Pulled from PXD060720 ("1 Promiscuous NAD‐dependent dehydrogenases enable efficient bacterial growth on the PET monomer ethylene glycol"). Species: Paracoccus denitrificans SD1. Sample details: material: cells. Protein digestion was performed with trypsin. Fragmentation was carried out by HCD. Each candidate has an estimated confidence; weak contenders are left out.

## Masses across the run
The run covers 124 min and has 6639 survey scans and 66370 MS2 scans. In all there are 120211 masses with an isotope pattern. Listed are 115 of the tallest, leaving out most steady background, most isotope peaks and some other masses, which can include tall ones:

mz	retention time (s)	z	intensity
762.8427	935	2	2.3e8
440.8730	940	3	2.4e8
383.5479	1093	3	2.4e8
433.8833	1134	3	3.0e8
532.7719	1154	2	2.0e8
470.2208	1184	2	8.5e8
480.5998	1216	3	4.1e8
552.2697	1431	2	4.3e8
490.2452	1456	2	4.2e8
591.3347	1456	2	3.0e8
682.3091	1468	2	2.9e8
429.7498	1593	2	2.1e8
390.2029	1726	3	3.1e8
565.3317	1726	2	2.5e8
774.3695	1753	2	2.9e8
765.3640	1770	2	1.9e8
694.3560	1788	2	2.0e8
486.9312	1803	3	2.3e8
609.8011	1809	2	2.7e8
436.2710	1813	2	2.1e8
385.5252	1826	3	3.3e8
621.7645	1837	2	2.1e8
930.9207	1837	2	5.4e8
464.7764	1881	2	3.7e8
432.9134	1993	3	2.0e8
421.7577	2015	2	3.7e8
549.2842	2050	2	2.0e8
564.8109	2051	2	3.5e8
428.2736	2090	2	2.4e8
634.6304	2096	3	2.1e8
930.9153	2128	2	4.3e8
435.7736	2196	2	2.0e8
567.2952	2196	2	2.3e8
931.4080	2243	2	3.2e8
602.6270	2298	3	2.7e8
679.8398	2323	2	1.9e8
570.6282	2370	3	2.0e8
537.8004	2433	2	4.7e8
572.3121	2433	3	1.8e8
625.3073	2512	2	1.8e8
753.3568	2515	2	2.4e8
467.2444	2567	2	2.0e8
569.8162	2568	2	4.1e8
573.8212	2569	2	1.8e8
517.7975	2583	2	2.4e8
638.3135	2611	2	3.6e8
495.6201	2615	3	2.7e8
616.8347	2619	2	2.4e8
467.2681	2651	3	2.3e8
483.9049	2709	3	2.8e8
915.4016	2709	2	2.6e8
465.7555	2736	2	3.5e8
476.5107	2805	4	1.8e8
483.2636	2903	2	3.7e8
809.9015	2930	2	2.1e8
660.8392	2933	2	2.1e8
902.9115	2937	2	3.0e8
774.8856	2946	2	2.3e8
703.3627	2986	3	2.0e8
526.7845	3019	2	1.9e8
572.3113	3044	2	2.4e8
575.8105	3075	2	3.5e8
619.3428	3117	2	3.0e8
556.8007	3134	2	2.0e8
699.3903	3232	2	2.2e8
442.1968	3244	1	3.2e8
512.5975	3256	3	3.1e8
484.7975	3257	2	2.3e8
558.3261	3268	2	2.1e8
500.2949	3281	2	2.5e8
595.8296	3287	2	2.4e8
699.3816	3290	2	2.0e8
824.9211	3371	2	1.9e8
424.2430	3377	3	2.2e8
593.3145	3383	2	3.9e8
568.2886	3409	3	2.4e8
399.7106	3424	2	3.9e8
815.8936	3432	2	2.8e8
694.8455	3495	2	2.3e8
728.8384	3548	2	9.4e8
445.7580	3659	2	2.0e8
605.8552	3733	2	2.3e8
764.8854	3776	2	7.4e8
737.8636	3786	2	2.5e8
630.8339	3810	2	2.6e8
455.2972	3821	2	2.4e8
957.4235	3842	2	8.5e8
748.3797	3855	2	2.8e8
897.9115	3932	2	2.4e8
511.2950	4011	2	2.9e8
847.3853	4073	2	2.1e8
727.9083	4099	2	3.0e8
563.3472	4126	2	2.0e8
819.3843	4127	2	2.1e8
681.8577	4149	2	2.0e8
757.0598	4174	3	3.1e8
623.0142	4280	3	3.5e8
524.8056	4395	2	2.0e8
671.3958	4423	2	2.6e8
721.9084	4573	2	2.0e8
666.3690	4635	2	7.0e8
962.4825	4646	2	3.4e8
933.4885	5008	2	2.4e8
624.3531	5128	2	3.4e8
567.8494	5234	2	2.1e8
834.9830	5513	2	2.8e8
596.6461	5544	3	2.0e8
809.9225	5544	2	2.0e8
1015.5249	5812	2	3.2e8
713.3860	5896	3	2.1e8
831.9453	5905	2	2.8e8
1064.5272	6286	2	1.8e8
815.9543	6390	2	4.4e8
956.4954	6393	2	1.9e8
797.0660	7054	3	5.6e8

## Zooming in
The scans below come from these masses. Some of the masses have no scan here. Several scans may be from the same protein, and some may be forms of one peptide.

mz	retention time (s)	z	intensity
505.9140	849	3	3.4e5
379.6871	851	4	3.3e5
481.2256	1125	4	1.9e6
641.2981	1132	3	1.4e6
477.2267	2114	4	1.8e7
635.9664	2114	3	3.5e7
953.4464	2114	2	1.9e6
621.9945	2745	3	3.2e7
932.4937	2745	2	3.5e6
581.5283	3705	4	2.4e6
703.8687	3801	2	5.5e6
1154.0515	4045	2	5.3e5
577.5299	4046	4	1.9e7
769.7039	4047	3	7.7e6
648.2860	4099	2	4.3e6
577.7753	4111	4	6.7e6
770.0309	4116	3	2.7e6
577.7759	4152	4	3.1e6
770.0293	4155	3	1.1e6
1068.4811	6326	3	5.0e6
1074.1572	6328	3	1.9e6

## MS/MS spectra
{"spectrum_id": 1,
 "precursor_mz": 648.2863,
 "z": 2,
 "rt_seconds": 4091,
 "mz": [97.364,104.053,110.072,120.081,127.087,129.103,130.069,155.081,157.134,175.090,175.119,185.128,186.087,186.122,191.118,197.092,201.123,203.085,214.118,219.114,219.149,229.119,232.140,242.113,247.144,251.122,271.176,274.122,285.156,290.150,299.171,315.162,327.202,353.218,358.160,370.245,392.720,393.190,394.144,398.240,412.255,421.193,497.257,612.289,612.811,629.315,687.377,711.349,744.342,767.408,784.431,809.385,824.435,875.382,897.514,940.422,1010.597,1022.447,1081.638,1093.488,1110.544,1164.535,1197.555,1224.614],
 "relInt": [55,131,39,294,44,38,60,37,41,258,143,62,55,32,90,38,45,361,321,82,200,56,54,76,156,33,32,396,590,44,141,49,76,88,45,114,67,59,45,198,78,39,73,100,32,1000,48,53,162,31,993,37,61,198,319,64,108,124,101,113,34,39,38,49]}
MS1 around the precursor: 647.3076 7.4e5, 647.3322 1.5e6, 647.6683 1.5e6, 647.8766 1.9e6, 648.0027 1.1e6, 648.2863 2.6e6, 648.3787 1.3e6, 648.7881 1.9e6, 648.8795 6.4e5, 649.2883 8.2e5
Candidate: MAAFMDPGGWGR
How sure: 0.99
From: Glucose-methanol-choline oxidoreductase (Pden_4710, A1BB77)
Peaks accounted for: imm M 104.053 | imm F 120.081 | PG-CO internal 127.087 | PG internal 155.081 | a2 175.090 | y1 175.119 | AF-CO internal 191.118 | b2 203.085 | AF internal 219.114 | y2 232.140 | b3 274.122 | AAF internal 290.150 | y6(2+) 315.162 | FMD internal 394.144 | b4 421.193 | y6-NH3 612.289 | y6 629.315 | y7 744.342 | y8 875.382 | y9 1022.447 | y10 1093.488 | y11 1164.535

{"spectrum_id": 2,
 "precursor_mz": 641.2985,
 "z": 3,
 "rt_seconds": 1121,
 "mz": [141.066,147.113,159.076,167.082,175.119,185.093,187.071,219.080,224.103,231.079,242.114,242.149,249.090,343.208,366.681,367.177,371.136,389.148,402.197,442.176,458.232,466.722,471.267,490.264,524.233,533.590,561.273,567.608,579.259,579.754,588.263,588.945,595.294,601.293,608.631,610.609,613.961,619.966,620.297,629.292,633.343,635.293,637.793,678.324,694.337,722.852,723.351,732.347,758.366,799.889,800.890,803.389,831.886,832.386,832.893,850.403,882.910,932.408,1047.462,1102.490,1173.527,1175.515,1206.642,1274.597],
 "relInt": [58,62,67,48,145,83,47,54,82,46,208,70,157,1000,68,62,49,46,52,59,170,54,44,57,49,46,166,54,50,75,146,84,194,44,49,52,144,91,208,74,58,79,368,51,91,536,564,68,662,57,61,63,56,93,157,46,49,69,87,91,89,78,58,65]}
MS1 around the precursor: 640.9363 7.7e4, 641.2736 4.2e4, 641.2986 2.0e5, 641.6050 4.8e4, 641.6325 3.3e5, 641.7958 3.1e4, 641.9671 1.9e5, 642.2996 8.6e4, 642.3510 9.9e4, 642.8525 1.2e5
Candidate: GTTM[Oxidation]AGIVQDEAHHDPAR
How sure: 0.99
From: Glucose-methanol-choline oxidoreductase (Pden_4710, A1BB77)
Peaks accounted for: b2-H2O 141.066 | b2 159.076 | y1 175.119 | M[Oxidation]A internal 219.080 | TM[Oxidation]-H2O internal 231.079 | b3-H2O 242.114 | AGI internal 242.149 | TM[Oxidation] internal 249.090 | y3 343.208 | y6(2+) 366.681 | b4-H2O 389.148 | y7(2+) 402.197 | y4 458.232 | y8(2+) 466.722 | y9(2+) 524.233 | y10-H2O(2+) 579.259 | y10-NH3(2+) 579.754 | y10(2+) 588.263 | y5 595.294 | precursor-CH4SO(3+) 619.966 | y11-NH3(2+) 629.292 | precursor-H2O(3+) 635.293 | y11(2+) 637.793 | y12(2+) 694.337 | y13(2+) 722.852 | y13(2+) 13C 723.351 | y6 732.347 | y14(2+) 758.366 | y15-CH4SO(2+) 799.889 | y7 803.389 | y15(2+) 831.886 | y15(2+) 13C 832.386 | y15(2+) 13C2 832.893 | y9 1047.462 | y10 1175.515 | y11 1274.597

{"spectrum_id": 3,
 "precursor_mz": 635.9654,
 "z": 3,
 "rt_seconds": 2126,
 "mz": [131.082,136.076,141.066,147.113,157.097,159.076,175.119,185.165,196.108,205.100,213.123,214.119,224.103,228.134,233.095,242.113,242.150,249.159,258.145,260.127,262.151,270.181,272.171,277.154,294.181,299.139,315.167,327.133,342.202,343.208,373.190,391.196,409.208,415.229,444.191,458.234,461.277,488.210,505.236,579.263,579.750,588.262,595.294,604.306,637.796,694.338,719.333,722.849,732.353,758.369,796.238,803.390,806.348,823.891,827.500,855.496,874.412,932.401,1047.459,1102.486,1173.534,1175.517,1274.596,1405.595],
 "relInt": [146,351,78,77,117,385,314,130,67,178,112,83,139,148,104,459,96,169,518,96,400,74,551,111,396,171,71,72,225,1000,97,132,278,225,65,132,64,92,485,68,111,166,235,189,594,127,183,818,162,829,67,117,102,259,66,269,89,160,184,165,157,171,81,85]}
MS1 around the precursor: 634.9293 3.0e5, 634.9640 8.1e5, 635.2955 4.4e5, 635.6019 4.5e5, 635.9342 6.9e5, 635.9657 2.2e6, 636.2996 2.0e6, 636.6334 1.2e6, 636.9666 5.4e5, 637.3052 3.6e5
Relative to scan 2, this peptide measures about 16.00 Da lighter. Shared peaks include scan 2's y9, y10, y10(2+), y11, y11(2+), y12(2+), y13(2+) and y14(2+). Shifted by that mass, divided by the ion's charge: that scan's y15(2+) to 823.891.
Candidate: GTTMAGIVQDEAHHDPAR
How sure: 0.99
From: Glucose-methanol-choline oxidoreductase (Pden_4710, A1BB77)
Peaks accounted for: a2 131.082 | b2-H2O 141.066 | b2 159.076 | y1 175.119 | TM-CO internal 205.100 | VQ internal 228.134 | TM internal 233.095 | b3-H2O 242.113 | AGI internal 242.150 | b3 260.127 | GIV internal 270.181 | y3 343.208 | MAGI internal 373.190 | b5-H2O 444.191 | y4 458.234 | y10-H2O(2+) 579.263 | y10-NH3(2+) 579.750 | y10(2+) 588.262 | y5 595.294 | y11(2+) 637.796 | y12(2+) 694.338 | y13(2+) 722.849 | y6 732.353 | y14(2+) 758.369 | y7 803.390 | y15(2+) 823.891 | y16(2+) 874.412 | y9 1047.459 | y10 1175.517 | y11 1274.596

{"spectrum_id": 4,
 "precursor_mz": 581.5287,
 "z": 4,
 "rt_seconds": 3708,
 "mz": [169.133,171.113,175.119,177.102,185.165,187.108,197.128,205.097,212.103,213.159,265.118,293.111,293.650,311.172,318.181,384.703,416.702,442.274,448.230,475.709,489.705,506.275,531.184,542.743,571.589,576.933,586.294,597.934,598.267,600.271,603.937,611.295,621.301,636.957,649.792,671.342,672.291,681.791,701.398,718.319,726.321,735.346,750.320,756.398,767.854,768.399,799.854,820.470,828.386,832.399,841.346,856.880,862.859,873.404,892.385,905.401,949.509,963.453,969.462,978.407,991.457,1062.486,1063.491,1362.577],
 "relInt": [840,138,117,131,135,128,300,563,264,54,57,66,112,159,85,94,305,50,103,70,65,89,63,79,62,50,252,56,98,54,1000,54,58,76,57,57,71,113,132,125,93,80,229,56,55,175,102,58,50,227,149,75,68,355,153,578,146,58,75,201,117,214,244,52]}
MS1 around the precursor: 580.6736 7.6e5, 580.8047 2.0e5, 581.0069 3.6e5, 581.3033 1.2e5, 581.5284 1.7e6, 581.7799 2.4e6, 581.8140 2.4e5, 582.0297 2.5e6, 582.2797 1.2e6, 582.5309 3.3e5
Candidate: FGLPVPNVHYDDHPNDIAM[Oxidation]R
How sure: 0.99
From: Glucose-methanol-choline oxidoreductase (Pden_4710, A1BB77)
Peaks accounted for: PV-CO internal 169.133 | GL internal 171.113 | y1 175.119 | a2 177.102 | PV internal 197.128 | b2 205.097 | PN internal 212.103 | VPN internal 311.172 | b3 318.181 | y7-CH4SO(2+) 384.703 | y7(2+) 416.702 | y4-CH4SO 442.274 | PNVH internal 448.230 | y4 506.275 | HYDD internal 531.184 | y9(2+) 542.743 | y14(3+) 571.589 | y15(3+) 603.937 | PNVHY internal 611.295 | y5 621.301 | y16(3+) 636.957 | y11-CH4SO(2+) 649.792 | y6-CH4SO 671.342 | y11(2+) 681.791 | y6-NH3 718.319 | PNVHYD internal 726.321 | y6 735.346 | y12(2+) 750.320 | y13-CH4SO(2+) 767.854 | y7-CH4SO 768.399 | y13(2+) 799.854 | y7 832.399 | y14(2+) 856.880 | y15-CH4SO(2+) 873.404 | y15(2+) 905.401 | y8 969.462 | y11 1362.577

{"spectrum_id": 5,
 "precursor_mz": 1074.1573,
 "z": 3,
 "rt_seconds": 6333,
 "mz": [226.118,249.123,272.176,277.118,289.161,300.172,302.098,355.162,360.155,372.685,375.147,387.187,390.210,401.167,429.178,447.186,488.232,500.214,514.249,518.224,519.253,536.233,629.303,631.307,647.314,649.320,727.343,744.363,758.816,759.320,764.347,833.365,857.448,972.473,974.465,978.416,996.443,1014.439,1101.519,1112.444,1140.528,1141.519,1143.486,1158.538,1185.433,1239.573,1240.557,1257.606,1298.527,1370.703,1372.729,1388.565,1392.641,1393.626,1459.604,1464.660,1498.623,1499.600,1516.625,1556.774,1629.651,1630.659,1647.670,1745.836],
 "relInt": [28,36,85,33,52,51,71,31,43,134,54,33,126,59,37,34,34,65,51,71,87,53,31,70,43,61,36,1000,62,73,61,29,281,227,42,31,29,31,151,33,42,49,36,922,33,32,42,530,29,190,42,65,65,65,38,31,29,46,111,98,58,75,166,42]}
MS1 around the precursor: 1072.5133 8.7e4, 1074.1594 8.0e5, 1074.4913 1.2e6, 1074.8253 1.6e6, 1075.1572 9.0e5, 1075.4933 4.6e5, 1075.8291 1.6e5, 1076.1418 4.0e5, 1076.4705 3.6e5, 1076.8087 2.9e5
Candidate: EFTSALDSYENMAGMW[Oxidation]IVGEDLPQETNR via the M+1 peak
How sure: 0.65
Other possibilities: EFTSALDSYENMAGM[Oxidation]WIVGEDLPQETNR via the M+1 peak - 0.25
These differ only in where the modification sits.
From: Glucose-methanol-choline oxidoreductase (Pden_4710, A1BB77)
Peaks accounted for under the best match: PQ internal 226.118 | a2 249.123 | b2 277.118 | y2 289.161 | GED internal 302.098 | PQE internal 355.162 | b3-H2O 360.155 | y6(2+) 372.685 | SALD internal 387.187 | y3 390.210 | VGED internal 401.167 | b4-H2O 447.186 | b5-H2O 518.224 | y4 519.253 | b5 536.233 | y11(2+) 629.303 | b6-H2O 631.307 | y5 647.314 | b6 649.320 | y6-NH3 727.343 | y6 744.363 | b7 764.347 | b8-H2O 833.365 | y7 857.448 | y8 972.473 | b9 1014.439 | y9 1101.519 | y10-H2O 1140.528 | y10-NH3 1141.519 | b10 1143.486 | y10 1158.538 | y11 1257.606 | b12 1388.565 | b13 1459.604 | b14-H2O 1498.623 | b14-NH3 1499.600 | b14 1516.625 | b15-H2O 1629.651 | b15-H2O 13C 1630.659 | b15 1647.670

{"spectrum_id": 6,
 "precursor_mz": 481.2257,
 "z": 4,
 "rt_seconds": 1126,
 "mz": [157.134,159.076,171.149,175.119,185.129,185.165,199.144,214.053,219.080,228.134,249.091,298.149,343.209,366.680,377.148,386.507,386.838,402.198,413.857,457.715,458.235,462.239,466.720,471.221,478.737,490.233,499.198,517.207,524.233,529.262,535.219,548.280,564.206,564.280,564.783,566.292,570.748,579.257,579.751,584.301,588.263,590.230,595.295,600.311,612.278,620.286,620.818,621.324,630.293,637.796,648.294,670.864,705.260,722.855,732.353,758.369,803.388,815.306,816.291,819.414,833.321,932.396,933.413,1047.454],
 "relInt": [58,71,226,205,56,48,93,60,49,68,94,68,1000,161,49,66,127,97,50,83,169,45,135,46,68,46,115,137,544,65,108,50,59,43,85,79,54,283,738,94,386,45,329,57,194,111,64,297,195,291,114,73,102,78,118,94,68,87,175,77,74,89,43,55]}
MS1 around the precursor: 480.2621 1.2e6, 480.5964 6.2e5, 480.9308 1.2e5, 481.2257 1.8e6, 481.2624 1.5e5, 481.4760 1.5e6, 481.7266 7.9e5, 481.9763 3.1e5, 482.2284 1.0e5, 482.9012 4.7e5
The same neutral mass as scan 2, at another charge and at about the same time. Recurring here: scan 2's y7(2+), y8(2+), y9, y9(2+), y10(2+), y11(2+), y13(2+) and y14(2+).
Candidate: GTTM[Oxidation]AGIVQDEAHHDPAR
How sure: 0.99
From: Glucose-methanol-choline oxidoreductase (Pden_4710, A1BB77)
Peaks accounted for: b2 159.076 | y1 175.119 | M[Oxidation]A internal 219.080 | VQ internal 228.134 | TM[Oxidation] internal 249.091 | y5(2+) 298.149 | y3 343.209 | y6(2+) 366.680 | TM[Oxidation]AG internal 377.148 | y7(2+) 402.198 | y8-H2O(2+) 457.715 | y4 458.235 | y8(2+) 466.720 | b6-CH4SO 471.221 | b6-H2O 517.207 | y9(2+) 524.233 | b6 535.219 | y10-H2O(2+) 579.257 | y10-NH3(2+) 579.751 | b7-CH4SO 584.301 | y10(2+) 588.263 | y5 595.295 | b7-H2O 630.293 | y11(2+) 637.796 | y13(2+) 722.855 | y6 732.353 | y14(2+) 758.369 | y7 803.388 | y9 1047.454

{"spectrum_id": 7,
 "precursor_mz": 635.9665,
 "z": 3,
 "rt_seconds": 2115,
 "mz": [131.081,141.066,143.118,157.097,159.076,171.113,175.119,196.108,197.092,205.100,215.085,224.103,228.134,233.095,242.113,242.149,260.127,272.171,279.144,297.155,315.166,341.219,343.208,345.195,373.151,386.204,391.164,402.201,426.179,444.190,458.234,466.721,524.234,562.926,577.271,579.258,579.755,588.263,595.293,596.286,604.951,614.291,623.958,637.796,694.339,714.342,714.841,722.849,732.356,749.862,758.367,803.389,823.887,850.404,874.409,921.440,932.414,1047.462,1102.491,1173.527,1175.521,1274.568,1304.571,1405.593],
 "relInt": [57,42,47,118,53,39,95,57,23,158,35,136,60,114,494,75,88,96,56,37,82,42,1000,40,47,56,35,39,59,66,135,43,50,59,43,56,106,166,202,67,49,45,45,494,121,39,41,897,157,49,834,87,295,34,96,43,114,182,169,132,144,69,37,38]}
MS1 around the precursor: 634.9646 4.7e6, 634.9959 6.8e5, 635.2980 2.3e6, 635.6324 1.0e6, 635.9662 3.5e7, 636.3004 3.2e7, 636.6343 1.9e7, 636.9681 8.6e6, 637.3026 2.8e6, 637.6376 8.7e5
The same precursor as scan 3 and at about the same time. Shared peaks include scan 3's y10, y10(2+), y11(2+), y12(2+), y13(2+), y14(2+), y15(2+) and y16(2+).
Candidate: GTTMAGIVQDEAHHDPAR
How sure: 0.99
From: Glucose-methanol-choline oxidoreductase (Pden_4710, A1BB77)
Peaks accounted for: a2 131.081 | b2-H2O 141.066 | GI-CO internal 143.118 | b2 159.076 | GI internal 171.113 | y1 175.119 | TM-CO internal 205.100 | TM-H2O internal 215.085 | VQ internal 228.134 | TM internal 233.095 | b3-H2O 242.113 | AGI internal 242.149 | b3 260.127 | IVQ internal 341.219 | y3 343.208 | b4-H2O 373.151 | b4 391.164 | y7(2+) 402.201 | b5-H2O 444.190 | y4 458.234 | y8(2+) 466.721 | y9(2+) 524.234 | y10-H2O(2+) 579.258 | y10-NH3(2+) 579.755 | y10(2+) 588.263 | y5 595.293 | b7-H2O 614.291 | y11(2+) 637.796 | y12(2+) 694.339 | y6-H2O 714.342 | y13(2+) 722.849 | y6 732.356 | y14-NH3(2+) 749.862 | y14(2+) 758.367 | y7 803.389 | y15(2+) 823.887 | y16(2+) 874.409 | y9 1047.462 | y10 1175.521

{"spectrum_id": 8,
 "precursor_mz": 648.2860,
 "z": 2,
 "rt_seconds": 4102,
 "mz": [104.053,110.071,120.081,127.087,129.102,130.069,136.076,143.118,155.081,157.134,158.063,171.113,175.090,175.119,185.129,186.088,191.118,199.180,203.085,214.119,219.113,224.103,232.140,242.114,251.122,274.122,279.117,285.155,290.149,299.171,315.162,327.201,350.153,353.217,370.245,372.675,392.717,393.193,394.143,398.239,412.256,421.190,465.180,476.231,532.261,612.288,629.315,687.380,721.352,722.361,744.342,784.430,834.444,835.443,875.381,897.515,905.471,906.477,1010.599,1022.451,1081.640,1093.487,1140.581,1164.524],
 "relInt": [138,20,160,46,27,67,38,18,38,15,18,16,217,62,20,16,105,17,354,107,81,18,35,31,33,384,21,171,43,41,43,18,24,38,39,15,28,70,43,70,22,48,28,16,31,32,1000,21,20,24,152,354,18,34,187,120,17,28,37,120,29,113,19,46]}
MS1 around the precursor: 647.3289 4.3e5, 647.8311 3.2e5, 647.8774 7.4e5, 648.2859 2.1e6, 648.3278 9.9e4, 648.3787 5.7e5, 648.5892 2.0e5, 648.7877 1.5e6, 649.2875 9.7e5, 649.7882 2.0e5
Same precursor as scan 1 and at about the same time. Shared peaks include scan 1's y2, y6, y6(2+), y7, y8, y9, y10 and y11.
Candidate: MAAFMDPGGWGR
How sure: 0.99
From: Glucose-methanol-choline oxidoreductase (Pden_4710, A1BB77)
Peaks accounted for: imm M 104.053 | imm F 120.081 | PG-CO internal 127.087 | PG internal 155.081 | a2 175.090 | y1 175.119 | AF-CO internal 191.118 | b2 203.085 | AF internal 219.113 | y2 232.140 | FM-CO internal 251.122 | b3 274.122 | FM internal 279.117 | AAF internal 290.149 | y6(2+) 315.162 | AFM internal 350.153 | y7(2+) 372.675 | a4 393.193 | FMD internal 394.143 | b4 421.190 | AFMD internal 465.180 | y5 532.261 | y6-NH3 612.288 | y6 629.315 | y7 744.342 | y8 875.381 | y9 1022.451 | y10 1093.487 | y11 1164.524

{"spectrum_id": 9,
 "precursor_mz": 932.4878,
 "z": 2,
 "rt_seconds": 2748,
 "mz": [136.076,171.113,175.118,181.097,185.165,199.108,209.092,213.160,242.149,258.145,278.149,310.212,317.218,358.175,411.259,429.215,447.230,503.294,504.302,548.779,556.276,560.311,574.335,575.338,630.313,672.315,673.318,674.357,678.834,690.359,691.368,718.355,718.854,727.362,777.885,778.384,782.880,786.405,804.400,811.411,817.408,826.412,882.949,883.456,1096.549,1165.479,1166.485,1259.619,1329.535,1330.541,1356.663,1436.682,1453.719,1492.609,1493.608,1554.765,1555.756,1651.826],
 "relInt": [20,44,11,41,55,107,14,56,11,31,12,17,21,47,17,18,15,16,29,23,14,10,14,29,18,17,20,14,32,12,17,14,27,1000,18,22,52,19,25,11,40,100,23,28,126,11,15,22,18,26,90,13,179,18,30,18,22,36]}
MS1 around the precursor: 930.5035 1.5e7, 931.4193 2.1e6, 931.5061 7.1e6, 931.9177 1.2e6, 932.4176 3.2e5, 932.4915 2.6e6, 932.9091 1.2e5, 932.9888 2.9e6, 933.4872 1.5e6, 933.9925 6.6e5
Candidate: VLPTPPYPSTHNLGTNR
How sure: 0.99
From: Glucose-methanol-choline oxidoreductase (Pden_4710, A1BB77)
Peaks accounted for: imm Y 136.076 | LG internal 171.113 | y1 175.118 | PT-H2O internal 181.097 | a2 185.165 | PT internal 199.108 | b2 213.160 | b3 310.212 | PPY internal 358.175 | b4 411.259 | y4-H2O 429.215 | y4 447.230 | y10(2+) 548.779 | PTPPY internal 556.276 | y5 560.311 | y11(2+) 630.313 | y6 674.357 | y12(2+) 678.834 | y13-H2O(2+) 718.355 | y13-NH3(2+) 718.854 | y13(2+) 727.362 | y14(2+) 777.885 | y14(2+) 13C 778.384 | y7 811.411 | y15-H2O(2+) 817.408 | y15(2+) 826.412 | y16(2+) 882.949 | y16(2+) 13C 883.456 | y10 1096.549 | y11 1259.619 | y12 1356.663 | y13-NH3 1436.682 | y13 1453.719 | y14 1554.765 | y14 13C 1555.756 | y15 1651.826

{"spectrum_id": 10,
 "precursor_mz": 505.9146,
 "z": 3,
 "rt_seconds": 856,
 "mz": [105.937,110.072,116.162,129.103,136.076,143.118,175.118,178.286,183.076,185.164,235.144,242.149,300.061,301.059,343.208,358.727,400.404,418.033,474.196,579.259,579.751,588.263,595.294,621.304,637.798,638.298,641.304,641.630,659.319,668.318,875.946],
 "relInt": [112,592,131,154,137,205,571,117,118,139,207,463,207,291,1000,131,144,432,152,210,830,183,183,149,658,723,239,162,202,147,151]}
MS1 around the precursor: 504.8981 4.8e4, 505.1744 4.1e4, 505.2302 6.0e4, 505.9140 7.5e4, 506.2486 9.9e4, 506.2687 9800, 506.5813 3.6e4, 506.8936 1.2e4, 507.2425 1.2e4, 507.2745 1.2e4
Compared with scan 3, the neutral mass is about 390.15 Da lighter. The peaks in common include that scan's y1, y3, y5, y10(2+) and y11(2+).
Candidate: AGIVQDEAHHDPAR
How sure: 0.90
From: Glucose-methanol-choline oxidoreductase (Pden_4710, A1BB77)
Peaks accounted for: imm H 110.072 | y1 175.118 | b3 242.149 | y3 343.208 | y10-H2O(2+) 579.259 | y10-NH3(2+) 579.751 | y10(2+) 588.263 | y5 595.294 | y11(2+) 637.798 | y11(2+) 13C 638.298

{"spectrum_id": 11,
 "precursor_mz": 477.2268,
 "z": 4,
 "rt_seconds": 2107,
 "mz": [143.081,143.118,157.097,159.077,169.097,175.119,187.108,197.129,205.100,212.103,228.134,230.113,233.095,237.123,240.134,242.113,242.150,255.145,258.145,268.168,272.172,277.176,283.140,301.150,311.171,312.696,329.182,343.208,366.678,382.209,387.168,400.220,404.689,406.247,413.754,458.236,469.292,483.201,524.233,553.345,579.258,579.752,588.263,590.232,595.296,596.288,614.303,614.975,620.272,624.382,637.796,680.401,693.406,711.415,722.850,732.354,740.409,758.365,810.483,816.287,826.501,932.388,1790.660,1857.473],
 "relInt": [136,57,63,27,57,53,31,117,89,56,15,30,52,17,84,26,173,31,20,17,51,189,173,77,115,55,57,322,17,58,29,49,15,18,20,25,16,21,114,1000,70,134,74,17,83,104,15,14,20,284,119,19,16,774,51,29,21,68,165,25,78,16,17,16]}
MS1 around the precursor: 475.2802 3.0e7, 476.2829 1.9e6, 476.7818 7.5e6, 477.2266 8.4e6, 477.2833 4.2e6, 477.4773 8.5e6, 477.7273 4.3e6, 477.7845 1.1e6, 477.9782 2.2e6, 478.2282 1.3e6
Same neutral mass as scan 7, at another charge and at about the same time. Shared peaks include that scan's y4, y5, y6, y9(2+), y10(2+), y11(2+), y13(2+) and y14(2+).
Candidate: GTTMAGIVQDEAHHDPAR
How sure: 0.98
From: Glucose-methanol-choline oxidoreductase (Pden_4710, A1BB77)
Peaks accounted for: b2 159.077 | y1 175.119 | b3-H2O 242.113 | AGI internal 242.150 | y3 343.208 | y6(2+) 366.678 | y4 458.236 | y9(2+) 524.233 | y10-H2O(2+) 579.258 | y10-NH3(2+) 579.752 | y10(2+) 588.263 | y5 595.296 | b7-H2O 614.303 | y11(2+) 637.796 | y13(2+) 722.850 | y6 732.354 | y14(2+) 758.365

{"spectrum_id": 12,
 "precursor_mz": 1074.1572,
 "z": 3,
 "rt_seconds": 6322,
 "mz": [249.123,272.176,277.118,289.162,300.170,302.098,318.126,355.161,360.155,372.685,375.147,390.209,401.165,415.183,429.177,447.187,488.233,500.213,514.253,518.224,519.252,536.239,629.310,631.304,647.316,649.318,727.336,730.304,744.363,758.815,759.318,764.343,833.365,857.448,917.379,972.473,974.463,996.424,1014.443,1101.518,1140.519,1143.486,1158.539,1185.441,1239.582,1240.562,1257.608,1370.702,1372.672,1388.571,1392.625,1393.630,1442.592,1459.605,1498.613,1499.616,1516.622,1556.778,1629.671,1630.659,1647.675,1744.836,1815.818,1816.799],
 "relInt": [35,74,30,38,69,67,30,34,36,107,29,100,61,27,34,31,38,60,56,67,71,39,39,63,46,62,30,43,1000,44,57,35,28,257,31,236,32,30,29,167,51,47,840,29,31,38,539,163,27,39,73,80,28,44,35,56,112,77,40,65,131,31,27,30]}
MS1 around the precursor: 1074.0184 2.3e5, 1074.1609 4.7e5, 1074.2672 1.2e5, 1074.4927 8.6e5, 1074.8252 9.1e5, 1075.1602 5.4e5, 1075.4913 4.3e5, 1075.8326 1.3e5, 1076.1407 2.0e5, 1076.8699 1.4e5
Candidate: EFTSALDSYENMAGMW[Oxidation]IVGEDLPQETNR via the M+1 peak
How sure: 0.45
Other possibilities: EFTSALDSYENMAGM[Oxidation]WIVGEDLPQETNR via the M+1 peak - 0.45
These differ only in where the modification sits.
From: Glucose-methanol-choline oxidoreductase (Pden_4710, A1BB77)
Peaks accounted for under the best match: a2 249.123 | b2 277.118 | y2 289.162 | GED internal 302.098 | PQE internal 355.161 | b3-H2O 360.155 | y6(2+) 372.685 | y3 390.209 | VGED internal 401.165 | GEDL internal 415.183 | b4-H2O 447.187 | b5-H2O 518.224 | y4 519.252 | b5 536.239 | y11(2+) 629.310 | b6-H2O 631.304 | y5 647.316 | b6 649.318 | y6-NH3 727.336 | y6 744.363 | b7 764.343 | b8-H2O 833.365 | y7 857.448 | y8 972.473 | b9-H2O 996.424 | b9 1014.443 | y9 1101.518 | y10-H2O 1140.519 | b10 1143.486 | y10 1158.539 | y11 1257.608 | y12 1370.702 | b12 1388.571 | b13-NH3 1442.592 | b13 1459.605 | b14-H2O 1498.613 | b14-H2O 13C 1499.616 | b14 1516.622 | b15-H2O 1629.671 | b15 1647.675

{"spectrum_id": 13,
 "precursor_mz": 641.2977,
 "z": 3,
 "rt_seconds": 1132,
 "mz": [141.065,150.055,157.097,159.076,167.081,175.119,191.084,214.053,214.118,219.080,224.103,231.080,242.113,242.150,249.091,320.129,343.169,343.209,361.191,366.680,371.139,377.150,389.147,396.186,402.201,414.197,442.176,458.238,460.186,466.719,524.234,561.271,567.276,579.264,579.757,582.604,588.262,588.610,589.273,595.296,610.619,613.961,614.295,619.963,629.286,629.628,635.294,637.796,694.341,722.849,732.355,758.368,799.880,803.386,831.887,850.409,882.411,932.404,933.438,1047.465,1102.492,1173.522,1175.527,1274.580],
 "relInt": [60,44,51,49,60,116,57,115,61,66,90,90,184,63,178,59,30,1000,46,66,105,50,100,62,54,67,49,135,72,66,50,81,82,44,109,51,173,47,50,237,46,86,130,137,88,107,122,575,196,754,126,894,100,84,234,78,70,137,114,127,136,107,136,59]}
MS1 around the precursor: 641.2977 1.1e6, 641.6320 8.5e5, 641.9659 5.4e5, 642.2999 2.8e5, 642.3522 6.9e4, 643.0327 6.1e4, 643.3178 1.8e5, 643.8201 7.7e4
Same precursor as scan 2 and at about the same time. Shared peaks include that scan's y10, y10(2+), y11, y11(2+), y12(2+), y13(2+), y14(2+) and y15(2+).
Candidate: GTTM[Oxidation]AGIVQDEAHHDPAR
How sure: 0.99
From: Glucose-methanol-choline oxidoreductase (Pden_4710, A1BB77)
Peaks accounted for: b2-H2O 141.065 | b2 159.076 | y1 175.119 | M[Oxidation]A-CO internal 191.084 | M[Oxidation]A internal 219.080 | TM[Oxidation]-H2O internal 231.080 | b3-H2O 242.113 | AGI internal 242.150 | TM[Oxidation] internal 249.091 | TM[Oxidation]A internal 320.129 | y3 343.209 | y6(2+) 366.680 | TM[Oxidation]AG internal 377.150 | b4-H2O 389.147 | y7(2+) 402.201 | b5-CH4SO 414.197 | y4 458.238 | b5-H2O 460.186 | y8(2+) 466.719 | y9(2+) 524.234 | y10-H2O(2+) 579.264 | y10-NH3(2+) 579.757 | y10(2+) 588.262 | y16(3+) 588.610 | y5 595.296 | precursor-CH4SO(3+) 619.963 | y11-NH3(2+) 629.286 | precursor-H2O(3+) 635.294 | y11(2+) 637.796 | y12(2+) 694.341 | y13(2+) 722.849 | y6 732.355 | y14(2+) 758.368 | y7 803.386 | y15(2+) 831.887 | y16-CH4SO(2+) 850.409 | y16(2+) 882.411 | y9 1047.465 | b12-NH3 1173.522 | y10 1175.527 | y11 1274.580

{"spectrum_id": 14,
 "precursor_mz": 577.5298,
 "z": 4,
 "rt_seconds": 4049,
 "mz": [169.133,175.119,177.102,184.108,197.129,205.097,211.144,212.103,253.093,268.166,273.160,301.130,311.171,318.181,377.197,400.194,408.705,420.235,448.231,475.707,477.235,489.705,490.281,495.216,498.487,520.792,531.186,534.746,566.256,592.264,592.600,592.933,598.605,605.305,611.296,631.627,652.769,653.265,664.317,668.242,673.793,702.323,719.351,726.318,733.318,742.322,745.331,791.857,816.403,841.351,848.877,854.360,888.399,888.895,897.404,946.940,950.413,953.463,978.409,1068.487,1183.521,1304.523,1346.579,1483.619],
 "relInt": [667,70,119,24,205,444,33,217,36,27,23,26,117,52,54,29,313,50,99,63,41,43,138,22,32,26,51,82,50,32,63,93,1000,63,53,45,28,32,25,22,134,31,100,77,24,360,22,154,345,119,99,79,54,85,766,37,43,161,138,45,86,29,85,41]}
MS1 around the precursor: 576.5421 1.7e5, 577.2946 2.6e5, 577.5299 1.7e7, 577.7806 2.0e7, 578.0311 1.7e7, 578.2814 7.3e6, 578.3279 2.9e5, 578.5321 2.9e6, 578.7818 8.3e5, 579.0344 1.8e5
Against scan 4, this peptide measures about 16.00 Da lighter. The peaks in common include that scan's b2, b3 and y1. Moved by the same mass, divided by the ion's charge: scan 4's y4 to 490.281, y5 to 605.305, y6 to 719.351, y7 to 816.403, y7(2+) to 408.705.
Candidate: FGLPVPNVHYDDHPNDIAMR
How sure: 0.99
From: Glucose-methanol-choline oxidoreductase (Pden_4710, A1BB77)
Peaks accounted for: PV-CO internal 169.133 | y1 175.119 | a2 177.102 | PN-CO internal 184.108 | PV internal 197.129 | b2 205.097 | LP internal 211.144 | PN internal 212.103 | DH internal 253.093 | GLP internal 268.166 | HY internal 301.130 | VPN internal 311.171 | b3 318.181 | y3 377.197 | y7-NH3(2+) 400.194 | y7(2+) 408.705 | PNVH internal 448.231 | y8(2+) 477.235 | y4 490.281 | y12(3+) 495.216 | HYDD internal 531.186 | y9(2+) 534.746 | y14(3+) 566.256 | y10(2+) 592.264 | y15(3+) 598.605 | y5 605.305 | PNVHY internal 611.296 | y16(3+) 631.627 | y11(2+) 673.793 | y6-NH3 702.323 | y6 719.351 | PNVHYD internal 726.318 | y12-H2O(2+) 733.318 | y12(2+) 742.322 | y13(2+) 791.857 | y7 816.403 | y14(2+) 848.877 | y15-H2O(2+) 888.399 | y15-NH3(2+) 888.895 | y15(2+) 897.404 | y16(2+) 946.940 | y8 953.463 | y9 1068.487 | y10 1183.521 | y11 1346.579

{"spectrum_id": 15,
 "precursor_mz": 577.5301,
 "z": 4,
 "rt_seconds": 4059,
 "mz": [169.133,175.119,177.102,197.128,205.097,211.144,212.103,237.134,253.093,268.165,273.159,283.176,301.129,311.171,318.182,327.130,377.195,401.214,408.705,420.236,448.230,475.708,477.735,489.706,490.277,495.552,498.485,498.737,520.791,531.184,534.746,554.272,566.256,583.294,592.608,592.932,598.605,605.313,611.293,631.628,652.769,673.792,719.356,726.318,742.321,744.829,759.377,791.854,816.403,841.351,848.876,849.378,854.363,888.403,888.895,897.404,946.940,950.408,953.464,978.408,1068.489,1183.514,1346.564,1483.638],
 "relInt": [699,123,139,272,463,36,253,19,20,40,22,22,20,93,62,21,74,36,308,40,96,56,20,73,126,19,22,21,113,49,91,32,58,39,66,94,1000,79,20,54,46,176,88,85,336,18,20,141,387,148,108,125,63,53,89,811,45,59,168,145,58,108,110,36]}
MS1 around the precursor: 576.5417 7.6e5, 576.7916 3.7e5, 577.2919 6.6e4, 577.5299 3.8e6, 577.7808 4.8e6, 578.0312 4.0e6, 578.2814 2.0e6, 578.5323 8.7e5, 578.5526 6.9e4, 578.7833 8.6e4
The same precursor as scan 14 and at about the same time. Recurring here: scan 14's y12(2+), y13(2+), y14(2+), y14(3+), y15(2+), y15(3+), y16(2+) and y16(3+).
Candidate: FGLPVPNVHYDDHPNDIAMR
How sure: 0.99
From: Glucose-methanol-choline oxidoreductase (Pden_4710, A1BB77)
Peaks accounted for: PV-CO internal 169.133 | y1 175.119 | a2 177.102 | PV internal 197.128 | b2 205.097 | LP internal 211.144 | PN internal 212.103 | y4-NH3(2+) 237.134 | DH internal 253.093 | GLP internal 268.165 | HY internal 301.129 | VPN internal 311.171 | b3 318.182 | PND internal 327.130 | y3 377.195 | y7(2+) 408.705 | PNVH internal 448.230 | y4 490.277 | HYDD internal 531.184 | y9(2+) 534.746 | y14(3+) 566.256 | y15(3+) 598.605 | y5 605.313 | PNVHY internal 611.293 | y16(3+) 631.628 | y11(2+) 673.792 | y6 719.356 | PNVHYD internal 726.318 | y12(2+) 742.321 | y13(2+) 791.854 | y7 816.403 | y14(2+) 848.876 | y14(2+) 13C 849.378 | y15-H2O(2+) 888.403 | y15-NH3(2+) 888.895 | y15(2+) 897.404 | y16(2+) 946.940 | y8 953.464 | y9 1068.489 | y10 1183.514 | y11 1346.564 | y12 1483.638

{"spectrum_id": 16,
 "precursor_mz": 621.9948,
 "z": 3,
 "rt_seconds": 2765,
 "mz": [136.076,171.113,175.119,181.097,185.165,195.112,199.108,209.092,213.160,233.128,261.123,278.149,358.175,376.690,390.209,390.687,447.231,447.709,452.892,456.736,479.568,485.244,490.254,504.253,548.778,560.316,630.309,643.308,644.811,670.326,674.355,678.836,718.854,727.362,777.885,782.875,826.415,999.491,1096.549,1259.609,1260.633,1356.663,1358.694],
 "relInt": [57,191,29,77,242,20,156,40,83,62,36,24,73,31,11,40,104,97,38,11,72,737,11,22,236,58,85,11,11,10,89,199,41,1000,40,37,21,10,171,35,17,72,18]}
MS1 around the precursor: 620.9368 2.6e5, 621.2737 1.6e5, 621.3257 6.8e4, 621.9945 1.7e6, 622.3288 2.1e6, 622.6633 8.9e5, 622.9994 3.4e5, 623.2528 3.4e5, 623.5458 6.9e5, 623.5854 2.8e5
Same neutral mass as scan 9, in a different charge state and at about the same time. Recurring here: that scan's y10(2+), y11, y11(2+), y12, y12(2+), y13(2+), y14(2+) and y15(2+).
Candidate: VLPTPPYPSTHNLGTNR
How sure: 0.99
From: Glucose-methanol-choline oxidoreductase (Pden_4710, A1BB77)
Peaks accounted for: imm Y 136.076 | LG internal 171.113 | y1 175.119 | PT-H2O internal 181.097 | a2 185.165 | PP internal 195.112 | PT internal 199.108 | b2 213.160 | PY-CO internal 233.128 | PY internal 261.123 | PPY internal 358.175 | y3 390.209 | y4 447.231 | y8(2+) 456.736 | y10(2+) 548.778 | y5 560.316 | y11(2+) 630.309 | PPYPST internal 643.308 | y12-NH3(2+) 670.326 | y6 674.355 | y12(2+) 678.836 | y13-NH3(2+) 718.854 | y13(2+) 727.362 | y14(2+) 777.885 | y15(2+) 826.415 | y9 999.491 | y10 1096.549 | y11 1259.609 | y12 1356.663

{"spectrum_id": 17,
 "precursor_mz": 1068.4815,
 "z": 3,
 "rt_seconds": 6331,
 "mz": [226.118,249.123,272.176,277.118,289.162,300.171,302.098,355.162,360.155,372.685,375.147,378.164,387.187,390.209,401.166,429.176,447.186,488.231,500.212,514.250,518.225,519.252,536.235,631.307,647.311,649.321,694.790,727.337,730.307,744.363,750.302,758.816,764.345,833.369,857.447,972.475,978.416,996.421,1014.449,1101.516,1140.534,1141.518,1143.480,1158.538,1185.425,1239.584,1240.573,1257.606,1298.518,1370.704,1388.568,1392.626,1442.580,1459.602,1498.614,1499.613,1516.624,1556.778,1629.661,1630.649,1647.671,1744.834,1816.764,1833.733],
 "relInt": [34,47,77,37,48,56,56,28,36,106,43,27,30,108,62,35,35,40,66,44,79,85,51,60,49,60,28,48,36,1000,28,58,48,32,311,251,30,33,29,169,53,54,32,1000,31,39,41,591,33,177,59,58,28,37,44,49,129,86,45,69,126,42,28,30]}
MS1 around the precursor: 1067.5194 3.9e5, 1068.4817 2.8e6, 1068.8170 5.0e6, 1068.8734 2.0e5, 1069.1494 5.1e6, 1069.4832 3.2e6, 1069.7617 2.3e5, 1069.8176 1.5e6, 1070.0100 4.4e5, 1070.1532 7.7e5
Candidate: EFTSALDSYENMAGMWIVGEDLPQETNR
How sure: 0.99
From: Glucose-methanol-choline oxidoreductase (Pden_4710, A1BB77)
Peaks accounted for: PQ internal 226.118 | a2 249.123 | WI-CO internal 272.176 | b2 277.118 | y2 289.162 | WI internal 300.171 | GED internal 302.098 | PQE internal 355.162 | b3-H2O 360.155 | y6(2+) 372.685 | GMW internal 375.147 | b3 378.164 | SALD internal 387.187 | y3 390.209 | VGED internal 401.166 | b4-H2O 447.186 | GMWI internal 488.231 | b5-H2O 518.225 | y4 519.252 | b5 536.235 | b6-H2O 631.307 | y5 647.311 | b6 649.321 | y6-NH3 727.337 | y6 744.363 | b7 764.345 | b8-H2O 833.369 | y7 857.447 | y8 972.475 | b9-H2O 996.421 | b9 1014.449 | y9 1101.516 | y10-H2O 1140.534 | y10-NH3 1141.518 | b10 1143.480 | y10 1158.538 | y11-NH3 1240.573 | y11 1257.606 | b12 1388.568 | b13-NH3 1442.580 | b13 1459.602 | b14-H2O 1498.614 | b14-H2O 13C 1499.613 | b14 1516.624 | y13 1556.778 | b15-H2O 1629.661 | b15-NH3 1630.649 | b15 1647.671 | y15 1744.834 | b16 1833.733

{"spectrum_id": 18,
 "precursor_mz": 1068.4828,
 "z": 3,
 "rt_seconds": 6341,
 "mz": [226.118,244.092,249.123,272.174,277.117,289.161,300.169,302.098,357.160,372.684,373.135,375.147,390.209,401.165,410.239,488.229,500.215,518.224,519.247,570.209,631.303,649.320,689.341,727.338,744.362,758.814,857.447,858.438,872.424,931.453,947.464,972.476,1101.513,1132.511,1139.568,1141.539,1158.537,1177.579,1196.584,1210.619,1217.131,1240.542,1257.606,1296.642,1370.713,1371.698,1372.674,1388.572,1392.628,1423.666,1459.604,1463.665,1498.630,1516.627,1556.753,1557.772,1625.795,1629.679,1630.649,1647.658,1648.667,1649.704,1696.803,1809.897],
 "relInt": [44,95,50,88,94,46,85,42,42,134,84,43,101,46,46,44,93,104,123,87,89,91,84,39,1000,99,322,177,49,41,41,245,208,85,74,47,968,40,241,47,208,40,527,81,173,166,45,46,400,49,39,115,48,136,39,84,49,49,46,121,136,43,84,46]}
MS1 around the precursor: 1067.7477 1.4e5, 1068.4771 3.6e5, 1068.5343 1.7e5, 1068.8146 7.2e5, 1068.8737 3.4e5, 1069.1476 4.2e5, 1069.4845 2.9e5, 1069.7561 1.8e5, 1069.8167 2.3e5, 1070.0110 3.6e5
The same precursor as scan 17 and at about the same time. Shared peaks include that scan's y6, y6(2+), y7, y8, y9, y10, y11 and y13.
Candidate: EFTSALDSYENMAGMWIVGEDLPQETNR
How sure: 0.99
From: Glucose-methanol-choline oxidoreductase (Pden_4710, A1BB77)
Peaks accounted for: PQ internal 226.118 | EN internal 244.092 | a2 249.123 | WI-CO internal 272.174 | b2 277.117 | y2 289.161 | WI internal 300.169 | GED internal 302.098 | y6(2+) 372.684 | GMW internal 375.147 | y3 390.209 | VGED internal 401.165 | GMWI internal 488.229 | b5-H2O 518.224 | y4 519.247 | b6-H2O 631.303 | b6 649.320 | y6-NH3 727.338 | y6 744.362 | y7 857.447 | y8 972.476 | y9 1101.513 | y10 1158.537 | y11 1257.606 | b12 1388.572 | b13 1459.604 | b14-H2O 1498.630 | b14 1516.627 | y13 1556.753 | b15-NH3 1630.649 | b15 1647.658 | b15 13C 1648.667
Likely interfering peptide: KLEETGAMAYTTVVAATASDPAPMQYLAPYSATAMGEYFR (4+, m/z 1069.26): b9 931.453 | y10 1132.511 | y12 1392.628 | y13 1463.665

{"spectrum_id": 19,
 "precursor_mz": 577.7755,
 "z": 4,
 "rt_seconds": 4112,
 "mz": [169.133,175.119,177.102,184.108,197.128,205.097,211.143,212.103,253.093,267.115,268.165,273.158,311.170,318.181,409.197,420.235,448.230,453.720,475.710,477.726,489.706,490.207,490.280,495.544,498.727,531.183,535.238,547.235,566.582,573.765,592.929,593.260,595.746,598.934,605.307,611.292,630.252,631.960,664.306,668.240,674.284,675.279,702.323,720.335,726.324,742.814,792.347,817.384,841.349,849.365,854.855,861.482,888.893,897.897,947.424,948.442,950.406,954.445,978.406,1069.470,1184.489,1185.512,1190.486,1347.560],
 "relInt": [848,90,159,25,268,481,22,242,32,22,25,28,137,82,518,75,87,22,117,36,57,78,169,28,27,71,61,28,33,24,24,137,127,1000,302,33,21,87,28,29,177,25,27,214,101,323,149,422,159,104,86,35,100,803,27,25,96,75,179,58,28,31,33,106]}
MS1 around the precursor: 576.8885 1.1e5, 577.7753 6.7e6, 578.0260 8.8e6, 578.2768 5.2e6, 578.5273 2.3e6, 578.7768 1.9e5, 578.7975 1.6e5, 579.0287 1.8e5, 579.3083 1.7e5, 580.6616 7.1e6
Against scan 15, the neutral mass is about 0.98 Da heavier. Shared peaks include that scan's b2, b3, y1, y4 and y5. Shifted by that mass, divided by the ion's charge: that scan's y6 to 720.335, y7 to 817.384, y7(2+) to 409.197, y8 to 954.445, y9 to 1069.470.
Candidate: FGLPVPNVHYDDHPN[Deamidated]DIAMR
How sure: 0.99
From: Glucose-methanol-choline oxidoreductase (Pden_4710, A1BB77)
Peaks accounted for: PV-CO internal 169.133 | y1 175.119 | a2 177.102 | PN-CO internal 184.108 | PV internal 197.128 | b2 205.097 | LP internal 211.143 | PN internal 212.103 | DH internal 253.093 | GLP internal 268.165 | VPN internal 311.170 | b3 318.181 | y7(2+) 409.197 | PNVH internal 448.230 | y8(2+) 477.726 | y4 490.280 | y12(3+) 495.544 | HYDD internal 531.183 | y9(2+) 535.238 | y14(3+) 566.582 | y15(3+) 598.934 | y5 605.307 | PNVHY internal 611.292 | y16(3+) 631.960 | y17(3+) 664.306 | y11(2+) 674.284 | y6-H2O 702.323 | y6 720.335 | PNVHYD internal 726.324 | y12(2+) 742.814 | y13(2+) 792.347 | y7 817.384 | y14(2+) 849.365 | y15-H2O(2+) 888.893 | y15(2+) 897.897 | y16(2+) 947.424 | y8 954.445 | y9 1069.470 | y10 1184.489 | y11 1347.560

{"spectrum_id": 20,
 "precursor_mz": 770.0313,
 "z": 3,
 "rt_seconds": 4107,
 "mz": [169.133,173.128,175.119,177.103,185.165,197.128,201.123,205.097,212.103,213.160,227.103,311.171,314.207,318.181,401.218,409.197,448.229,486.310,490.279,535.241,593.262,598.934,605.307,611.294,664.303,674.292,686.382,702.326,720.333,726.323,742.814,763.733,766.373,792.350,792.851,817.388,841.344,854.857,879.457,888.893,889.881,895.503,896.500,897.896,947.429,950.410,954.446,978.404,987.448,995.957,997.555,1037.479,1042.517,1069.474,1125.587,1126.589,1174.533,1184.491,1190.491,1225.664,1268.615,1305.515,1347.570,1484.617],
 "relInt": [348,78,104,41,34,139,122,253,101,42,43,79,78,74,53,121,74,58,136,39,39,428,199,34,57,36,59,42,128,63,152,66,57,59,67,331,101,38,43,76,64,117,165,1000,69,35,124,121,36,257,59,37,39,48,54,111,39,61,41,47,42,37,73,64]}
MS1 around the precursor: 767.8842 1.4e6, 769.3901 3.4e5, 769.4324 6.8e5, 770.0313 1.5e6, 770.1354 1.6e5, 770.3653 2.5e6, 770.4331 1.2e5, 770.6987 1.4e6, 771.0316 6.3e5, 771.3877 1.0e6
Same neutral mass as scan 19, in a different charge state and at about the same time. Shared peaks include that scan's y10, y11, y11(2+), y12(2+), y13(2+), y15(2+), y16(2+) and y17(3+).
Candidate: FGLPVPNVHYDDHPN[Deamidated]DIAMR
How sure: 0.99
From: Glucose-methanol-choline oxidoreductase (Pden_4710, A1BB77)
Peaks accounted for: PV-CO internal 169.133 | y1 175.119 | a2 177.103 | PV internal 197.128 | b2 205.097 | PN internal 212.103 | VPN internal 311.171 | b3 318.181 | y7(2+) 409.197 | PNVH internal 448.229 | y4 490.279 | y9(2+) 535.241 | y5 605.307 | PNVHY internal 611.294 | y17(3+) 664.303 | y11(2+) 674.292 | y6-H2O 702.326 | y6 720.333 | PNVHYD internal 726.323 | y12(2+) 742.814 | y13(2+) 792.350 | y13(2+) 13C 792.851 | y7 817.388 | y15-H2O(2+) 888.893 | y15(2+) 897.896 | y16(2+) 947.429 | y8 954.446 | y17-NH3(2+) 987.448 | y17(2+) 995.957 | y9 1069.474 | y10 1184.491 | y11 1347.570 | y12 1484.617

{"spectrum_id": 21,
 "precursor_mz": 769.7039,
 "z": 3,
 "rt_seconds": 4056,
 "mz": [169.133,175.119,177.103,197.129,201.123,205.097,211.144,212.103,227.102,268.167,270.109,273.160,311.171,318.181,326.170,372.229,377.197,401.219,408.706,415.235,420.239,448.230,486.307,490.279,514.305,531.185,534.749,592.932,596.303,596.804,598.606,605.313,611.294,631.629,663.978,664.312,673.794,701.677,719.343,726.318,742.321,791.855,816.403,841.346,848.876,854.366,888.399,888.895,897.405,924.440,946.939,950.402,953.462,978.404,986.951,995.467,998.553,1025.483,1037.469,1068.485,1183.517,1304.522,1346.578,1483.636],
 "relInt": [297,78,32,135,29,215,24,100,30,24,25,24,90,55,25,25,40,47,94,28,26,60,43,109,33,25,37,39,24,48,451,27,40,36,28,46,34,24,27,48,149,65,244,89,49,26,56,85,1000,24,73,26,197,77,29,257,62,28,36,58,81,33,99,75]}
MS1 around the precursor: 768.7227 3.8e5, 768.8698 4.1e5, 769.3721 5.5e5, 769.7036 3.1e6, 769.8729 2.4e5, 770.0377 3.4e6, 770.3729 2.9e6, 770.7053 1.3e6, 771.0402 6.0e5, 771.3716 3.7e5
The same neutral mass as scan 14, in a different charge state and at about the same time. Shared peaks include that scan's y10, y11, y11(2+), y12(2+), y13(2+), y14(2+), y15(2+) and y16(2+).
Candidate: FGLPVPNVHYDDHPNDIAMR
How sure: 0.99
From: Glucose-methanol-choline oxidoreductase (Pden_4710, A1BB77)
Peaks accounted for: PV-CO internal 169.133 | y1 175.119 | a2 177.103 | PV internal 197.129 | b2 205.097 | LP internal 211.144 | PN internal 212.103 | GLP internal 268.167 | VPN internal 311.171 | b3 318.181 | y3 377.197 | y7(2+) 408.706 | b4 415.235 | PNVH internal 448.230 | a5 486.307 | y4 490.279 | b5 514.305 | HYDD internal 531.185 | y9(2+) 534.749 | y5 605.313 | PNVHY internal 611.294 | y17(3+) 663.978 | y17(3+) 13C 664.312 | y11(2+) 673.794 | y18(3+) 701.677 | PNVHYD internal 726.318 | y12(2+) 742.321 | y13(2+) 791.855 | y7 816.403 | y14(2+) 848.876 | y15-H2O(2+) 888.399 | y15-NH3(2+) 888.895 | y15(2+) 897.405 | y16(2+) 946.939 | y8 953.462 | y17-NH3(2+) 986.951 | y17(2+) 995.467 | y9 1068.485 | y10 1183.517 | y11 1346.578 | y12 1483.636

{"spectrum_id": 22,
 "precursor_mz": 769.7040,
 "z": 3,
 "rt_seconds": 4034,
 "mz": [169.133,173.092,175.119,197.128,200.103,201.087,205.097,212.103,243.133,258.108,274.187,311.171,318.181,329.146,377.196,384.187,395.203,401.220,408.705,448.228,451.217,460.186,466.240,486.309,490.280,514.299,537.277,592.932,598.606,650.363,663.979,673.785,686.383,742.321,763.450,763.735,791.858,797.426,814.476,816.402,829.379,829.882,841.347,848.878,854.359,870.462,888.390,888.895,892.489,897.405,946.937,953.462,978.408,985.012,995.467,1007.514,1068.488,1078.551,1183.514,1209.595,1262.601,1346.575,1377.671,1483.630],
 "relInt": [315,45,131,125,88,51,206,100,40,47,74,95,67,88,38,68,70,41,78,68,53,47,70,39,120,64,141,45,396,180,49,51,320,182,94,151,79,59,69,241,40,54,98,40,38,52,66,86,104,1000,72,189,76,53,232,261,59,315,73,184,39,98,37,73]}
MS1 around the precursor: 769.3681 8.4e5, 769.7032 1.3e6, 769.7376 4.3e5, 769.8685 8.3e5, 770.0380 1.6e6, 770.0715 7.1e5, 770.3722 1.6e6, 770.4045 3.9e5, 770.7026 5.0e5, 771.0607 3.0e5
The same neutral mass as scan 14, at another charge and at about the same time. The peaks in common include that scan's y9, y10, y11, y12(2+), y13(2+), y14(2+), y15(2+) and y16(2+).
Candidate: FGLPVPNVHYDDHPNDIAMR
How sure: 0.99
From: Glucose-methanol-choline oxidoreductase (Pden_4710, A1BB77)
Peaks accounted for: PV-CO internal 169.133 | y1 175.119 | PV internal 197.128 | b2 205.097 | PN internal 212.103 | VPN internal 311.171 | b3 318.181 | y3 377.196 | y7(2+) 408.705 | PNVH internal 448.228 | a5 486.309 | y4 490.280 | b5 514.299 | y17(3+) 663.979 | y12(2+) 742.321 | y13(2+) 791.858 | y7 816.402 | y14(2+) 848.878 | y15-H2O(2+) 888.390 | y15-NH3(2+) 888.895 | y15(2+) 897.405 | y16(2+) 946.937 | y8 953.462 | y17(2+) 995.467 | y9 1068.488 | y10 1183.514 | y11 1346.575 | y12 1483.630
Likely interfering peptide: AGAEMADEILAAGYR (2+, m/z 769.37): b3 200.103 | b4 329.146 | y3 395.203 | b5 460.186 | y4 466.240 | y5 537.277 | y6 650.363 | y7 763.450 | y8 892.489 | y9 1007.514 | y10 1078.551 | y11 1209.595

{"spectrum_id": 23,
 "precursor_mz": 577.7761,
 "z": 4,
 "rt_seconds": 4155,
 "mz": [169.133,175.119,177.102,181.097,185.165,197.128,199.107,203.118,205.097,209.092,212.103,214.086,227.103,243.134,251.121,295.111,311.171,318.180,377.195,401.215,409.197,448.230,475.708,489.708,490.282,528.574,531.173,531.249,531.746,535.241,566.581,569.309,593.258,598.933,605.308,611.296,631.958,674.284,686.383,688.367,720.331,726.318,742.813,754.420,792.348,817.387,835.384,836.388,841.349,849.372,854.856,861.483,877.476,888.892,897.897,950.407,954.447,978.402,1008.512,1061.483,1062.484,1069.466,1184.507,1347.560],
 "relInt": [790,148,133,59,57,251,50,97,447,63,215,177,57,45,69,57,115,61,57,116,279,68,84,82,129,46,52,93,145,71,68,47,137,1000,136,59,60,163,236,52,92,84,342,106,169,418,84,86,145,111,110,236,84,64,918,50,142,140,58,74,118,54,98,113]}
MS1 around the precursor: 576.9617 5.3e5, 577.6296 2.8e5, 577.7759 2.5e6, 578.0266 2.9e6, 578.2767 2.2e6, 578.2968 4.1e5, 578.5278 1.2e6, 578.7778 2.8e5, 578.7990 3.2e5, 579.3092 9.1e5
Same precursor as scan 19. The peaks in common include scan 19's y11(2+), y12(2+), y13(2+), y14(2+), y14(3+), y15(2+), y15(3+) and y16(3+).
Candidate: FGLPVPNVHYDDHPN[Deamidated]DIAMR
How sure: 0.99
From: Glucose-methanol-choline oxidoreductase (Pden_4710, A1BB77)
Peaks accounted for: PV-CO internal 169.133 | y1 175.119 | a2 177.102 | PV internal 197.128 | b2 205.097 | PN internal 212.103 | VPN internal 311.171 | b3 318.180 | y3 377.195 | y7(2+) 409.197 | PNVH internal 448.230 | y4 490.282 | y13(3+) 528.574 | y9(2+) 535.241 | y14(3+) 566.581 | y15(3+) 598.933 | y5 605.308 | PNVHY internal 611.296 | y16(3+) 631.958 | y11(2+) 674.284 | y6 720.331 | PNVHYD internal 726.318 | y12(2+) 742.813 | y13(2+) 792.348 | y7 817.387 | y14(2+) 849.372 | y15-H2O(2+) 888.892 | y15(2+) 897.897 | y8 954.447 | y9 1069.466 | y10 1184.507 | y11 1347.560

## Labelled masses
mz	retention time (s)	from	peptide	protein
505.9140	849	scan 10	AGIVQDEAHHDPAR	Glucose-methanol-choline oxidoreductase (A1BB77)
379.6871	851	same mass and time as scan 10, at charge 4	AGIVQDEAHHDPAR	Glucose-methanol-choline oxidoreductase (A1BB77)
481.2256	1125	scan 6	GTTM[Oxidation]AGIVQDEAHHDPAR	Glucose-methanol-choline oxidoreductase (A1BB77)
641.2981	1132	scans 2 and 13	GTTM[Oxidation]AGIVQDEAHHDPAR	Glucose-methanol-choline oxidoreductase (A1BB77)
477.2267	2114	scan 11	GTTMAGIVQDEAHHDPAR	Glucose-methanol-choline oxidoreductase (A1BB77)
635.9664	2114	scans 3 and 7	GTTMAGIVQDEAHHDPAR	Glucose-methanol-choline oxidoreductase (A1BB77)
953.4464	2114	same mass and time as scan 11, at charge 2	GTTMAGIVQDEAHHDPAR	Glucose-methanol-choline oxidoreductase (A1BB77)
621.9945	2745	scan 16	VLPTPPYPSTHNLGTNR	Glucose-methanol-choline oxidoreductase (A1BB77)
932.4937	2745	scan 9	VLPTPPYPSTHNLGTNR	Glucose-methanol-choline oxidoreductase (A1BB77)
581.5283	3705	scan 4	FGLPVPNVHYDDHPNDIAM[Oxidation]R	Glucose-methanol-choline oxidoreductase (A1BB77)
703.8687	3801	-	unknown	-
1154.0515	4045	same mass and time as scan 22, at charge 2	FGLPVPNVHYDDHPNDIAMR	Glucose-methanol-choline oxidoreductase (A1BB77)
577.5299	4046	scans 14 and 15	FGLPVPNVHYDDHPNDIAMR	Glucose-methanol-choline oxidoreductase (A1BB77)
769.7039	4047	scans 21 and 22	FGLPVPNVHYDDHPNDIAMR	Glucose-methanol-choline oxidoreductase (A1BB77)
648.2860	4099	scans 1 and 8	MAAFMDPGGWGR	Glucose-methanol-choline oxidoreductase (A1BB77)
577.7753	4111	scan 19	FGLPVPNVHYDDHPN[Deamidated]DIAMR	Glucose-methanol-choline oxidoreductase (A1BB77)
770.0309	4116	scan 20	FGLPVPNVHYDDHPN[Deamidated]DIAMR	Glucose-methanol-choline oxidoreductase (A1BB77)
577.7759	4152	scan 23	FGLPVPNVHYDDHPN[Deamidated]DIAMR	Glucose-methanol-choline oxidoreductase (A1BB77)
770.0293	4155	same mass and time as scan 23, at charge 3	FGLPVPNVHYDDHPN[Deamidated]DIAMR	Glucose-methanol-choline oxidoreductase (A1BB77)
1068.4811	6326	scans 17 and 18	EFTSALDSYENMAGMWIVGEDLPQETNR	Glucose-methanol-choline oxidoreductase (A1BB77)
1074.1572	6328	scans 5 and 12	EFTSALDSYENMAGMW[Oxidation]IVGEDLPQETNR via the M+1 peak (site uncertain)	Glucose-methanol-choline oxidoreductase (A1BB77)

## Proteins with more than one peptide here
- Scans 1, 2, 3, 4, 5, 6, 7, 8, 9, 10, 11, 12, 13, 14, 15, 16, 17, 18, 19, 20, 21, 22 and 23: 6 peptides of Glucose-methanol-choline oxidoreductase (Pden_4710, A1BB77). These scans cover residues 325-342, 360-399, 410-429 and 448-464 of its 526 residues.